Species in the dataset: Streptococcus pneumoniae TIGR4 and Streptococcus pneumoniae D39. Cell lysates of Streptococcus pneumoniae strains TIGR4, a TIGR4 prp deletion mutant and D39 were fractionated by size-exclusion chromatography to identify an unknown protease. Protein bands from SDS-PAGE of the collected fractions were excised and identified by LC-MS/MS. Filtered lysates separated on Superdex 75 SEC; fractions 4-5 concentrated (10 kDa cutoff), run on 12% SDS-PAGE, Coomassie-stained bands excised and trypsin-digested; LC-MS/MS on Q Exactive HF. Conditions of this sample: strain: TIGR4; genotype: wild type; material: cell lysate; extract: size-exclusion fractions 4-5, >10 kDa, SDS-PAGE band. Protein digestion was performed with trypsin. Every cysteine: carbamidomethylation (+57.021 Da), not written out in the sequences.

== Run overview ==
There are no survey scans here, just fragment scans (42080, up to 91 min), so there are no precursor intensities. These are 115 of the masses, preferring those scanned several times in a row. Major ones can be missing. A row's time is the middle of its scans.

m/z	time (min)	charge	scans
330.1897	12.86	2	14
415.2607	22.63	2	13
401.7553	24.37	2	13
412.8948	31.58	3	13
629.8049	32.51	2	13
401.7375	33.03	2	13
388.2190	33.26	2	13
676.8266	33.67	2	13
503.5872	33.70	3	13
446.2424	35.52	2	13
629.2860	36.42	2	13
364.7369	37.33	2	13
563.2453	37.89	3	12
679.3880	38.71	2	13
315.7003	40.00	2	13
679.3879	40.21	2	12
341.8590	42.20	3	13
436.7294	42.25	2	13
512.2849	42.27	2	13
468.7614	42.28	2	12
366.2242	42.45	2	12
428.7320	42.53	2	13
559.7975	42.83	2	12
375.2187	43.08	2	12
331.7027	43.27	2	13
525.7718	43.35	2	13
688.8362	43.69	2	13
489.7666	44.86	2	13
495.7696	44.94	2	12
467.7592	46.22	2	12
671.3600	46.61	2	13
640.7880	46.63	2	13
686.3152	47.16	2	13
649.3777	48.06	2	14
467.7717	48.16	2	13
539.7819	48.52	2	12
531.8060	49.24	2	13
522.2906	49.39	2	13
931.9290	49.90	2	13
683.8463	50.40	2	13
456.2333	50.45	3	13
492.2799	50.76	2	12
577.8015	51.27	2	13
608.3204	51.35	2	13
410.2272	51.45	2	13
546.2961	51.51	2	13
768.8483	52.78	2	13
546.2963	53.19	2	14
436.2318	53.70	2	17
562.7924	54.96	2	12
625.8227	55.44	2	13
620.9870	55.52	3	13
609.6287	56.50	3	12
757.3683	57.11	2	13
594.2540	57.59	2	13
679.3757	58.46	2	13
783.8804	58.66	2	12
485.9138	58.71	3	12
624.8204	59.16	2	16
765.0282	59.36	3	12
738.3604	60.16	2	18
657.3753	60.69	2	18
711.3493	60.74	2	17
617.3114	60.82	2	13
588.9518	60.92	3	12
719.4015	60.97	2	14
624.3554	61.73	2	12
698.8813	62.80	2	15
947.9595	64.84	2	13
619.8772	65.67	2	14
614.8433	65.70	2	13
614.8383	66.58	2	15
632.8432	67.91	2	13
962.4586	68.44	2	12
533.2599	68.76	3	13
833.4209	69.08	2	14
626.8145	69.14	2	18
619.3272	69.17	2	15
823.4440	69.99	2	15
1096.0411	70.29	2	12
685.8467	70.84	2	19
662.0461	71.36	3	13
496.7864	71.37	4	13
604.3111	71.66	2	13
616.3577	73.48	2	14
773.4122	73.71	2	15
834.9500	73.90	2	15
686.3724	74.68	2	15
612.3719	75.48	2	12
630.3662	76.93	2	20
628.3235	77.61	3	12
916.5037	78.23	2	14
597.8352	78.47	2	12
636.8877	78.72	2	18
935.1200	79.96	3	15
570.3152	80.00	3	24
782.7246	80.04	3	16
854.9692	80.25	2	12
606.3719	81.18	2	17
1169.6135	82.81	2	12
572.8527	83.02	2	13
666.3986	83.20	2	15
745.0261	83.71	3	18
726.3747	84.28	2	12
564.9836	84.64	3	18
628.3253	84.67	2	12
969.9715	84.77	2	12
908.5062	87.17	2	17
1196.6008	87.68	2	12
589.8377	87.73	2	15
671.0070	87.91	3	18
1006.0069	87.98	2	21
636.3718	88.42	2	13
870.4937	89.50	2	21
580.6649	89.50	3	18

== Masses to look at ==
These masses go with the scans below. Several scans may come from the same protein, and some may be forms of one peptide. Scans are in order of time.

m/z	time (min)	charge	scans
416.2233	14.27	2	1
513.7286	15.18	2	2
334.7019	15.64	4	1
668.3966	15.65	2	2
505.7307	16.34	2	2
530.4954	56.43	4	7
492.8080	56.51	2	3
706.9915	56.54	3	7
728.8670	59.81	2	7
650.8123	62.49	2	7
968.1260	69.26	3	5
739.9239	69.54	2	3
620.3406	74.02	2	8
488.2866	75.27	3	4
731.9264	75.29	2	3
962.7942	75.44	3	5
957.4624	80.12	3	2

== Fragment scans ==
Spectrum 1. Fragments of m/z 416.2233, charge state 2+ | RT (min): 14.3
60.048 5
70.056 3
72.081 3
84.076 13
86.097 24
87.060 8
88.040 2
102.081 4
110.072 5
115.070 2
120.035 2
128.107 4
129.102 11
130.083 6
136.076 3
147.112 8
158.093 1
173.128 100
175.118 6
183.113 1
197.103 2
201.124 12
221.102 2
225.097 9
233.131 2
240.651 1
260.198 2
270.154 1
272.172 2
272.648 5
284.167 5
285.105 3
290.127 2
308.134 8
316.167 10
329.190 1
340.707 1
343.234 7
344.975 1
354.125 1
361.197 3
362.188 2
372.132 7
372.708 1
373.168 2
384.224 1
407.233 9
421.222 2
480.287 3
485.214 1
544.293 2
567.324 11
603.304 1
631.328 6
Best match: SLSHM[Oxidation]LK
Estimated confidence: 0.99
What each peak is: 86.097: Imm-L/I, 110.072: Imm-H, 129.102: y1-H2O, 147.112: y1, 173.128: a2, 183.113: b2-H2O, 197.103: int. SH-CO, 201.124: b2, 225.097: int. SH, 240.651: y4-CH4SO++, 260.198: y2, 272.648: y4++, 284.167: y5-CH4SO++, 316.167: y5++, 340.707: y6-CH4SO++, 343.234: y3-CH4SO, 354.125: int. SHM[Oxidation]-H2O, 372.132: int. SHM[Oxidation], 372.708: y6++, 384.224: precursor-CH4SO++, 407.233: y3, 544.293: y4, 567.324: y5-CH4SO, 631.328: y5

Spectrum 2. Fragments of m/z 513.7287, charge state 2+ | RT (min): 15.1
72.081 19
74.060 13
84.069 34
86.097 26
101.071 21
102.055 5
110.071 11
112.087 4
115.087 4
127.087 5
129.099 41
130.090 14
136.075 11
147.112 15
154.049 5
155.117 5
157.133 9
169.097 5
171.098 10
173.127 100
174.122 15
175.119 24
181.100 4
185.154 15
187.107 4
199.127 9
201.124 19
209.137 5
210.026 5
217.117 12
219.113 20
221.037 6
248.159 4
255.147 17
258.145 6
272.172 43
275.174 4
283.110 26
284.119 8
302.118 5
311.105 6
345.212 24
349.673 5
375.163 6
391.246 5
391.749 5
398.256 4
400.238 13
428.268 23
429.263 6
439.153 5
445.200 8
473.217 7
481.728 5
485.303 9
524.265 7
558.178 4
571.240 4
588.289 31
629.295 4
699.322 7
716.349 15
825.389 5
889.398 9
Best match: M[Oxidation]YQCGVPR
Estimated confidence: 0.99
What each peak is: 72.081: Imm-V, 101.071: Imm-Q, 112.087: Imm-R-NH3, 136.075: Imm-Y, 175.119: y1, 255.147: y2-NH3, 272.172: y2, 283.110: a2, 311.105: b2, 375.163: b3-CH4SO, 481.728: precursor-CH4SO++, 588.289: y5, 699.322: y6-NH3, 716.349: y6

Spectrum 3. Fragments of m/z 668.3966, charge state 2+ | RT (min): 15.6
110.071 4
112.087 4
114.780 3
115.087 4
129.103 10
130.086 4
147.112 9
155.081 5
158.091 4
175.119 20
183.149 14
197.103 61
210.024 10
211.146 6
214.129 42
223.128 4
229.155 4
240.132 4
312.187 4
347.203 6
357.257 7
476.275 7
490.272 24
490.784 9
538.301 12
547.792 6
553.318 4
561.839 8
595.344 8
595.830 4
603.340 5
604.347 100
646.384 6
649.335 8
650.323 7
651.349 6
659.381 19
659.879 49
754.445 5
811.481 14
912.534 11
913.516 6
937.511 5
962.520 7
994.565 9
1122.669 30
Best match: GRPITGPGSRPLK
Estimated confidence: 0.99
What each peak is: 112.087: Imm-R-NH3, 129.103: y1-H2O, 130.086: y1-NH3, 147.112: y1, 155.081: int. GP, 183.149: int. PI-CO, 197.103: b2-NH3, 211.146: int. PI, 214.129: b2, 357.257: y3, 490.272: b10++, 553.318: y11-NH3++, 561.839: y11++, 595.344: b12++, 659.381: precursor-H2O++, 659.879: precursor-NH3++, 754.445: y7, 811.481: y8, 912.534: y9, 962.520: b10-NH3, 1122.669: y11

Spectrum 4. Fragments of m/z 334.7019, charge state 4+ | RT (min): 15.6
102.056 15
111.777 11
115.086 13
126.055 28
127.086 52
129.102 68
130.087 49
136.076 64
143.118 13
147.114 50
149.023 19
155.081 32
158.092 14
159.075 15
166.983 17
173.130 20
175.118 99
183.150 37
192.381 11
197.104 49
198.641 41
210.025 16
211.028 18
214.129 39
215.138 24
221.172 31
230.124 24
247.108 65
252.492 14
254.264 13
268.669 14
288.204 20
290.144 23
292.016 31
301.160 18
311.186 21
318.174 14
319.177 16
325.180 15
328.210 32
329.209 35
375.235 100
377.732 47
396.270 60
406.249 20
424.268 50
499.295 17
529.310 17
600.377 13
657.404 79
Best match: GRPITGPGSRPLK
Estimated confidence: 0.99
What each peak is: 129.102: y1-H2O, 130.087: y1-NH3, 147.114: y1, 197.104: b2-NH3, 214.129: b2, 301.160: int. GSR, 311.186: b3, 329.209: y6++, 377.732: y7++, 396.270: a4, 406.249: y8++, 424.268: b4, 600.377: y5, 657.404: y6

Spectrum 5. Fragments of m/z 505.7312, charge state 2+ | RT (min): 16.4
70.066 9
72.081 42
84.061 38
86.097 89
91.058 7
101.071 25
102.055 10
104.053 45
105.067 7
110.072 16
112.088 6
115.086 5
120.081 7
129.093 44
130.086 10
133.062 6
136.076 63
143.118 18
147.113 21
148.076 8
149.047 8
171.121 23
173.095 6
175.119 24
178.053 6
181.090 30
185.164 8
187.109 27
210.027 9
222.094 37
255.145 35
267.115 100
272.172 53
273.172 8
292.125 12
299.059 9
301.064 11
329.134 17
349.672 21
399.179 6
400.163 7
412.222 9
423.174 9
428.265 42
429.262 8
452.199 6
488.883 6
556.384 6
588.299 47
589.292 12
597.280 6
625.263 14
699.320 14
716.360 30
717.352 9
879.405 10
Relative to scan 2, this peptide measures about 16.00 Da lighter. Recurring here: that scan's y1, y2, y5 and y6.
Best match: MYQCGVPR
Estimated confidence: 0.99
What each peak is: 70.066: Imm-P, 72.081: Imm-V, 101.071: Imm-Q, 104.053: Imm-M, 112.088: Imm-R-NH3, 136.076: Imm-Y, 175.119: y1, 255.145: y2-NH3, 267.115: a2, 272.172: y2, 423.174: b3, 428.265: y4, 588.299: y5, 699.320: y6-NH3, 716.360: y6, 879.405: y7

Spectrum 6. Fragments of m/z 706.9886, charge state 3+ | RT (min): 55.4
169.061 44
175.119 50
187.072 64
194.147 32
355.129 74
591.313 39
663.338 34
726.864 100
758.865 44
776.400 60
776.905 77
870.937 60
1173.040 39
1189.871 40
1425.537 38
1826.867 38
Best match: EGEGMVFKDRDEAVM[Oxidation]AYR
Estimated confidence: 0.60
What each peak is: 169.061: b2-H2O, 175.119: y1, 187.072: b2, 355.129: b4-H2O, 726.864: y12-CH4SO++, 758.865: y12++

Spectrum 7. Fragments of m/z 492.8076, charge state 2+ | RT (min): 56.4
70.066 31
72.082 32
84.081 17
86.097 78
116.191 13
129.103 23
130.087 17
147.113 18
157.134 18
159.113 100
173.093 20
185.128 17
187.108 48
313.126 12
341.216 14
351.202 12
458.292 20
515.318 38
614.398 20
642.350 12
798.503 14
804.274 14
Best match: SVIAVGPTLK
Estimated confidence: 0.99
What each peak is: 70.066: Imm-P, 72.082: Imm-V, 84.081: Imm-K-NH3, 86.097: Imm-L/I, 129.103: y1-H2O, 130.087: y1-NH3, 147.113: y1, 157.134: int. IA-CO, 159.113: a2, 185.128: int. IA, 187.108: b2, 341.216: int. IAVG, 458.292: y4, 515.318: y5, 614.398: y6, 798.503: y8

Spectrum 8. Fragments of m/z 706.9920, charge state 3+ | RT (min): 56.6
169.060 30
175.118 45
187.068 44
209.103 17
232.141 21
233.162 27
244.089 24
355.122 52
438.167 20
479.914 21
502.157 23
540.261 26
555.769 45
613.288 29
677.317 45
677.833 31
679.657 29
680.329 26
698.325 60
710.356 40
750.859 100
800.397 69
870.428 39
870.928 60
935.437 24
Best match: EGEGM[Oxidation]VFKDRDEAVMAYR
Estimated confidence: 0.90
What each peak is: 169.060: b2-H2O, 175.118: y1, 187.068: b2, 355.122: b4-H2O, 502.157: b5-H2O, 540.261: y4, 555.769: y9++, 613.288: y10++, 677.317: y11++, 710.356: y6, 750.859: y12++, 800.397: y13++

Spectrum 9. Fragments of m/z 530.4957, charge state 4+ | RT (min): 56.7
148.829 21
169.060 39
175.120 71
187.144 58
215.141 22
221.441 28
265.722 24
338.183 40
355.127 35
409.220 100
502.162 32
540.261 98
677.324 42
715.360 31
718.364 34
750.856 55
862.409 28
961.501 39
Best match: EGEGM[Oxidation]VFKDRDEAVMAYR
Estimated confidence: 0.90
What each peak is: 169.060: b2-H2O, 175.120: y1, 338.183: y2, 355.127: b4-H2O, 409.220: y3, 502.162: b5-H2O, 540.261: y4

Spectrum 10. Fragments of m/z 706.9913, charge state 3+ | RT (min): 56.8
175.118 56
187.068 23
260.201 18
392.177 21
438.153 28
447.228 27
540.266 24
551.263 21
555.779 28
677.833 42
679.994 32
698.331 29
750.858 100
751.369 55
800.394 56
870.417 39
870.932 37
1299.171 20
The same precursor as scan 8 and at about the same time. The peaks in common include scan 8's b2, y1, y4, y9++, y12++ and y13++.
Best match: EGEGM[Oxidation]VFKDRDEAVMAYR
Estimated confidence: 0.90
What each peak is: 175.118: y1, 187.068: b2, 540.266: y4, 555.779: y9++, 750.858: y12++, 800.394: y13++

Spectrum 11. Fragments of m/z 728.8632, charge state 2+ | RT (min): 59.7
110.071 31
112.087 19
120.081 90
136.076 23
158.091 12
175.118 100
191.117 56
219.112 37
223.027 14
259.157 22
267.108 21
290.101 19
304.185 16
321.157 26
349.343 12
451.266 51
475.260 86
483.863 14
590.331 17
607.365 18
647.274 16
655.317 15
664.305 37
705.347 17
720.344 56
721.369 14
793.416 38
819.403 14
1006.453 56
Best match: FASSDLNDLYRR
Estimated confidence: 0.90
What each peak is: 112.087: Imm-R-NH3, 120.081: Imm-F, 136.076: Imm-Y, 158.091: y1-NH3, 175.118: y1, 191.117: a2, 219.112: b2, 475.260: y7++, 590.331: y4-NH3, 607.365: y4, 720.344: precursor-NH3++, 819.403: y6-NH3

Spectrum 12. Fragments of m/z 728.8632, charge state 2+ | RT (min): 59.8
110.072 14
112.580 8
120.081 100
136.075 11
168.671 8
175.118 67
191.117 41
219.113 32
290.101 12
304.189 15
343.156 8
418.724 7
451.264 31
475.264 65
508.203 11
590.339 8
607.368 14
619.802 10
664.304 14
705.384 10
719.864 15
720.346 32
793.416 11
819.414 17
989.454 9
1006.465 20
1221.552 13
Same precursor as scan 11 and at about the same time. Shared peaks include that scan's b2, y1, y4 and y7++.
Best match: FASSDLNDLYRR
Estimated confidence: 0.90
What each peak is: 120.081: Imm-F, 136.075: Imm-Y, 175.118: y1, 191.117: a2, 219.113: b2, 290.101: int. SSD, 418.724: y6++, 475.264: y7++, 508.203: b5, 590.339: y4-NH3, 607.368: y4, 719.864: precursor-H2O++, 720.346: precursor-NH3++, 819.414: y6-NH3

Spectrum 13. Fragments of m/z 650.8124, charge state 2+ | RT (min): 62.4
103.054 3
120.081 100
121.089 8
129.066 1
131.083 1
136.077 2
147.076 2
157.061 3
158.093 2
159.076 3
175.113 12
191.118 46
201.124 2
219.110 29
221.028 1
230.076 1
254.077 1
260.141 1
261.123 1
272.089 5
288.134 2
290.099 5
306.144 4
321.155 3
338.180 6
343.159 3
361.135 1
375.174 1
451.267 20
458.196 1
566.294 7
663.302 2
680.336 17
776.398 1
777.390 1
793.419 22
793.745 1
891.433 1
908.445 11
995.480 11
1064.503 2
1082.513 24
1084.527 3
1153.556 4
Best match: FASSDLNDLYR
Estimated confidence: 0.99
What each peak is: 120.081: Imm-F, 131.083: int. AS-CO, 136.077: Imm-Y, 158.093: y1-NH3, 159.076: int. AS, 191.118: a2, 219.110: b2, 230.076: int. ND, 272.089: int. SSD-H2O, 288.134: b3-H2O, 290.099: int. SSD, 306.144: b3, 321.155: y2-NH3, 338.180: y2, 343.159: int. DLN, 361.135: int. ASSD, 451.267: y3, 566.294: y4, 663.302: y5-NH3, 680.336: y5, 776.398: y6-NH3, 793.419: y6, 908.445: y7, 995.480: y8, 1064.503: y9-H2O, 1082.513: y9, 1153.556: y10

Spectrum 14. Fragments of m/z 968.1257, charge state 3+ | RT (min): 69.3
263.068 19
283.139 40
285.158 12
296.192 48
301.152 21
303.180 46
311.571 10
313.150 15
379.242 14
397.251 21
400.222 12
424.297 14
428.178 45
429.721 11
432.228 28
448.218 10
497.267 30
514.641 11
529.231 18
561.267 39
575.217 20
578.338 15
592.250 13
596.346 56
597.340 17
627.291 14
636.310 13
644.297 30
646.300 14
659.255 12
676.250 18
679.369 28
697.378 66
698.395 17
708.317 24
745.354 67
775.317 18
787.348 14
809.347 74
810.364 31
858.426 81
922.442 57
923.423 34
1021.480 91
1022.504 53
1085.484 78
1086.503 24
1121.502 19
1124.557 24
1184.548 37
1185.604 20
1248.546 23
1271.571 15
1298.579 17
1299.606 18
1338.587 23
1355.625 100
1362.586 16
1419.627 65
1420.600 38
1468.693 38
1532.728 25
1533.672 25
Best match: DGKPVVTPSQDM[Oxidation]VLGNYYLTM[Oxidation]EEAGR
Estimated confidence: 0.99
What each peak is: 283.139: b3-H2O, 285.158: int. LGN, 301.152: b3, 303.180: y3, 313.150: int. PSQ, 428.178: int. PSQD, 432.228: y4, 448.218: int. LGNY, 497.267: b5, 561.267: y5, 575.217: int. PSQDM[Oxidation], 578.338: b6-H2O, 596.346: b6, 627.291: b12-H2O++, 636.310: b12++, 644.297: y6-CH4SO, 679.369: b7-H2O, 697.378: b7, 745.354: y7-CH4SO, 809.347: y7, 922.442: y8, 1085.484: y9, 1124.557: b11, 1248.546: y10, 1271.571: b12, 1355.625: b25-H2O++, 1362.586: y11, 1419.627: y12, 1532.728: y13

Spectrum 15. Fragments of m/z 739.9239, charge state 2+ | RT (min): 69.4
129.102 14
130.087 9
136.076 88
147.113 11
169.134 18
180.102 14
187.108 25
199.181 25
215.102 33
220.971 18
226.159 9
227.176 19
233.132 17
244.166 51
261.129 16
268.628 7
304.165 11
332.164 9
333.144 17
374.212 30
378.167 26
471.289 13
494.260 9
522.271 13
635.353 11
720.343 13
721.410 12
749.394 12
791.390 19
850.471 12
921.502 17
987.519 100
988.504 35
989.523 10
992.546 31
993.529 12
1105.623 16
Best match: ILM[Oxidation]LAAEHILNPK
Estimated confidence: 0.99
What each peak is: 129.102: y1-H2O, 130.087: y1-NH3, 147.113: y1, 199.181: a2, 227.176: b2, 244.166: y2, 332.164: int. M[Oxidation]LA, 374.212: b3, 471.289: y4, 850.471: y7, 921.502: y8, 992.546: y9, 1105.623: y10

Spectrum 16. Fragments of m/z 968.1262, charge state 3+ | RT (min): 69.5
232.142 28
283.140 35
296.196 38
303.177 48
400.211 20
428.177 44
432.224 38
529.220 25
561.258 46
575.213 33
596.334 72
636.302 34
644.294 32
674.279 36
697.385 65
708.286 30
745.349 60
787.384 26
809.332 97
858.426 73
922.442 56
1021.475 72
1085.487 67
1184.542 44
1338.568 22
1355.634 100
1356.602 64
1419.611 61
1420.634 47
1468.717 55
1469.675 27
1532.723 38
Same precursor as scan 14 and at about the same time. Shared peaks include that scan's y3, y4, y5, y7, y8, y9, y12 and y13.
Best match: DGKPVVTPSQDM[Oxidation]VLGNYYLTM[Oxidation]EEAGR
Estimated confidence: 0.99
What each peak is: 232.142: y2, 283.140: b3-H2O, 296.196: int. PVV, 303.177: y3, 428.177: int. PSQD, 432.224: y4, 561.258: y5, 575.213: int. PSQDM[Oxidation], 596.334: b6, 636.302: b12++, 644.294: y6-CH4SO, 674.279: int. PSQDM[Oxidation]V, 697.385: b7, 708.286: y6, 745.349: y7-CH4SO, 809.332: y7, 858.426: y8-CH4SO, 922.442: y8, 1085.487: y9, 1355.634: b25-H2O++, 1419.611: y12, 1532.723: y13

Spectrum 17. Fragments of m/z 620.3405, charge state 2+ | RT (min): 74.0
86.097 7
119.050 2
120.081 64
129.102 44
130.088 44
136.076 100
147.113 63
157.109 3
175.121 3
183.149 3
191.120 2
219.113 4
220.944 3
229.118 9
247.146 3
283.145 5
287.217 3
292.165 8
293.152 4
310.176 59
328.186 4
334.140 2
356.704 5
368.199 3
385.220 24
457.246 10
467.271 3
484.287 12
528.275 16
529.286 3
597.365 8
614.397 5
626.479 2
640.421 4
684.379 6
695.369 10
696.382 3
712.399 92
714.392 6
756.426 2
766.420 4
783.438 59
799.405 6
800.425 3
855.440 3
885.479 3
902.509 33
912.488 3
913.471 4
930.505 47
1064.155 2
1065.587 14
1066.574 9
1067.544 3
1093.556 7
Best match: RLDVLDAFYK
Estimated confidence: 0.99
What each peak is: 86.097: Imm-L/I, 120.081: Imm-F, 129.102: y1-H2O, 130.088: y1-NH3, 136.076: Imm-Y, 147.113: y1, 219.113: int. AF, 229.118: int. LD, 292.165: y2-H2O, 293.152: y2-NH3, 310.176: y2, 328.186: int. LDV, 334.140: int. DAF, 356.704: b6++, 385.220: b3, 457.246: y3, 484.287: b4, 528.275: y4, 597.365: b5, 695.369: b6-NH3, 712.399: b6, 783.438: b7, 902.509: a8, 912.488: b8-H2O, 913.471: b8-NH3, 930.505: b8, 1093.556: b9

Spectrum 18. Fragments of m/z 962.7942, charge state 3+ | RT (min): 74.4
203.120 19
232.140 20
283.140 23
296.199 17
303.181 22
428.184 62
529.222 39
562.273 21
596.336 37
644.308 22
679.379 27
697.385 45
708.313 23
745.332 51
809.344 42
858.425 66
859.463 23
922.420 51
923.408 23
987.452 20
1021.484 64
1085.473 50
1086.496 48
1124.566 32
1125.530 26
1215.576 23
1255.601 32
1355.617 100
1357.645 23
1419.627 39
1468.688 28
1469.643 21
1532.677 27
Compared with scan 14, the neutral mass is about 15.99 Da lighter. Shared peaks include scan 14's b6, b7, b11, y3, y7, y9 and y12. Moved by the same mass: scan 14's b12 to 1255.601.
Best match: DGKPVVTPSQDMVLGNYYLTM[Oxidation]EEAGR
Estimated confidence: 0.90
What each peak is: 232.140: y2, 283.140: b3-H2O, 303.181: y3, 596.336: b6, 679.379: b7-H2O, 697.385: b7, 809.344: y7, 858.425: y8-CH4SO, 922.420: y8, 1021.484: y9-CH4SO, 1085.473: y9, 1086.496: y19-H2O++, 1124.566: b11, 1255.601: b12, 1355.617: y12-CH4SO, 1357.645: y24++, 1419.627: y12, 1532.677: y13

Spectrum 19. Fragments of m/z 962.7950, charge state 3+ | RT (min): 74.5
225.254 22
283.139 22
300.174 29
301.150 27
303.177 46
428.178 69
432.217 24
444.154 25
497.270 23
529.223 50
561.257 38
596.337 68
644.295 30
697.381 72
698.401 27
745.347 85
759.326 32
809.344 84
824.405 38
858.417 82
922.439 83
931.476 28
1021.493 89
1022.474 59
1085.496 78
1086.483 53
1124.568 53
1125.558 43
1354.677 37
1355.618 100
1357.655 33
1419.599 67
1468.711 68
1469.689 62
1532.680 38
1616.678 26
Same precursor as scan 18 and at about the same time. Shared peaks include scan 18's b11, y3, y7, y8, y9, y12, y13 and y24++.
Best match: DGKPVVTPSQDMVLGNYYLTM[Oxidation]EEAGR
Estimated confidence: 0.99
What each peak is: 283.139: b3-H2O, 301.150: b3, 303.177: y3, 428.178: int. PSQD, 432.217: y4, 497.270: b5, 561.257: y5, 596.337: b6, 644.295: y6-CH4SO, 697.381: b7, 745.347: y7-CH4SO, 809.344: y7, 922.439: y8, 1021.493: y9-CH4SO, 1085.496: y9, 1086.483: y19-H2O++, 1124.568: b11, 1354.677: b13, 1355.618: y12-CH4SO, 1357.655: y24++, 1419.599: y12, 1532.680: y13

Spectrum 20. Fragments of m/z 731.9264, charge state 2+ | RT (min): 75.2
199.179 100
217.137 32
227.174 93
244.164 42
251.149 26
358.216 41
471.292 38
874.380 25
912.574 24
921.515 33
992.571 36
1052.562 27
Compared with scan 15, this peptide measures about 16.00 Da lighter. Recurring here: that scan's b2, y2 and y8. Moved by the same mass: that scan's b3 to 358.216.
Best match: ILMLAAEHILNPK
Estimated confidence: 0.99
What each peak is: 199.179: a2, 227.174: b2, 244.164: y2, 251.149: int. HI, 358.216: b3, 471.292: b4, 921.515: y8, 992.571: b9

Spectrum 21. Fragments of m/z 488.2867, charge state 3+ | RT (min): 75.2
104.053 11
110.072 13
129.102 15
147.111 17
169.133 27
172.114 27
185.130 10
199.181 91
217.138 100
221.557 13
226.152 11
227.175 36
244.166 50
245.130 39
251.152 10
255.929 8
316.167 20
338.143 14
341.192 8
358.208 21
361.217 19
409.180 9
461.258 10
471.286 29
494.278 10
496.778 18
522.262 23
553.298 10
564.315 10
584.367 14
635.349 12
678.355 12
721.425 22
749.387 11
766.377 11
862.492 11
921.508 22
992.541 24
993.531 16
Same neutral mass as scan 20, in a different charge state and at about the same time. Recurring here: scan 20's b2, y2 and y8.
Best match: ILMLAAEHILNPK
Estimated confidence: 0.99
What each peak is: 104.053: Imm-M, 110.072: Imm-H, 129.102: y1-H2O, 147.111: y1, 199.181: a2, 226.152: y2-H2O, 227.175: b2, 244.166: y2, 245.130: int. LM, 316.167: int. MLA, 338.143: int. AEH, 358.208: y3, 361.217: y6++, 409.180: int. AAEH, 461.258: y8++, 471.286: y4, 496.778: b9++, 584.367: y5, 721.425: y6, 921.508: y8, 992.541: b9

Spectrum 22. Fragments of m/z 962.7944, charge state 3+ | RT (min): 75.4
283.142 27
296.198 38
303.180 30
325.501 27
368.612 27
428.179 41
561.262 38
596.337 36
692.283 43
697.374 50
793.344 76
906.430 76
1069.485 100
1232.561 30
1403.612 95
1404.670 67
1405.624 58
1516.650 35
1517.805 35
Same precursor as scan 18. A modification may sit on another residue here, which would move the fragments between the two sites. The peaks in common include that scan's b6, b7 and y3.
Best match: DGKPVVTPSQDM[Oxidation]VLGNYYLTMEEAGR
Estimated confidence: 0.90
What each peak is: 283.142: b3-H2O, 296.198: int. PVV, 303.180: y3, 561.262: y5, 596.337: b6, 697.374: b7, 793.344: y7, 906.430: y8, 1069.485: y9, 1232.561: y10, 1403.612: y12

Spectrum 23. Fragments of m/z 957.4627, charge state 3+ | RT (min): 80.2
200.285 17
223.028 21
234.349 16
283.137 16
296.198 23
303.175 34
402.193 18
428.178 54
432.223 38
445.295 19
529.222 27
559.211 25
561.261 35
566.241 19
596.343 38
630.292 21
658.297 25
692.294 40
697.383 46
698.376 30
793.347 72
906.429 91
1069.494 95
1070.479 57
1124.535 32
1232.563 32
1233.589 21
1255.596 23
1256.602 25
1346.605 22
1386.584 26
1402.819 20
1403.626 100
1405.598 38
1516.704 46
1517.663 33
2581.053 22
Against scan 18, the neutral mass is about 15.99 Da lighter. Recurring here: scan 18's b6, b7, b12 and y3. Shifted by that mass: scan 18's y7 to 793.347, y8 to 906.429, y9 to 1069.494, y12 to 1403.626, y13 to 1516.704.
Best match: DGKPVVTPSQDMVLGNYYLTMEEAGR
Estimated confidence: 0.99
What each peak is: 283.137: b3-H2O, 296.198: int. PVV, 303.175: y3, 428.178: int. PSQD, 432.223: y4, 561.261: y5, 596.343: b6, 692.294: y6, 697.383: b7, 793.347: y7, 906.429: y8, 1069.494: y9, 1232.563: y10, 1255.596: b12, 1256.602: b12 13C, 1346.605: y11, 1386.584: y12-NH3, 1403.626: y12, 1516.704: y13

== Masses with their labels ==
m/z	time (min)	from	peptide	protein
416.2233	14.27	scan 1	SLSHM[Oxidation]LK	rpoC
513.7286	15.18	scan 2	M[Oxidation]YQCGVPR	rpoC
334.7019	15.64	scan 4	GRPITGPGSRPLK	rpoC
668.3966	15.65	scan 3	GRPITGPGSRPLK	rpoC
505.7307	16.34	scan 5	MYQCGVPR	rpoC
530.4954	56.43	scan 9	EGEGM[Oxidation]VFKDRDEAVMAYR	rpoC
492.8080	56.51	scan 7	SVIAVGPTLK	rpoC
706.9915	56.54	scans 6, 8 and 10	EGEGM[Oxidation]VFKDRDEAVMAYR	rpoC
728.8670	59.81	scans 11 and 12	FASSDLNDLYRR	rpoC
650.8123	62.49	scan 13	FASSDLNDLYR	rpoC
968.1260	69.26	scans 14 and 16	DGKPVVTPSQDM[Oxidation]VLGNYYLTM[Oxidation]EEAGR	rpoC
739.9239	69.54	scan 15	ILM[Oxidation]LAAEHILNPK	rpoC
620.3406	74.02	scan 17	RLDVLDAFYK	rpoC
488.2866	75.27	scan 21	ILMLAAEHILNPK	rpoC
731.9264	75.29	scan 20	ILMLAAEHILNPK	rpoC
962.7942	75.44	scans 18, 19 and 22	DGKPVVTPSQDMVLGNYYLTM[Oxidation]EEAGR	rpoC
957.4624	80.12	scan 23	DGKPVVTPSQDMVLGNYYLTMEEAGR	rpoC

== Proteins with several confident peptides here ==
- Scans 1, 2, 3, 4, 5, 7, 8, 9, 10, 11, 12, 13, 14, 15, 16, 17, 18, 19, 20, 21, 22 and 23: 10 peptides of DNA-directed RNA polymerase subunit beta' (rpoC, Q04IK7). These scans cover residues 210-219, 250-261, 303-322, 343-360 and 472-528 of its 1225 residues. Scan 6 may belong here too.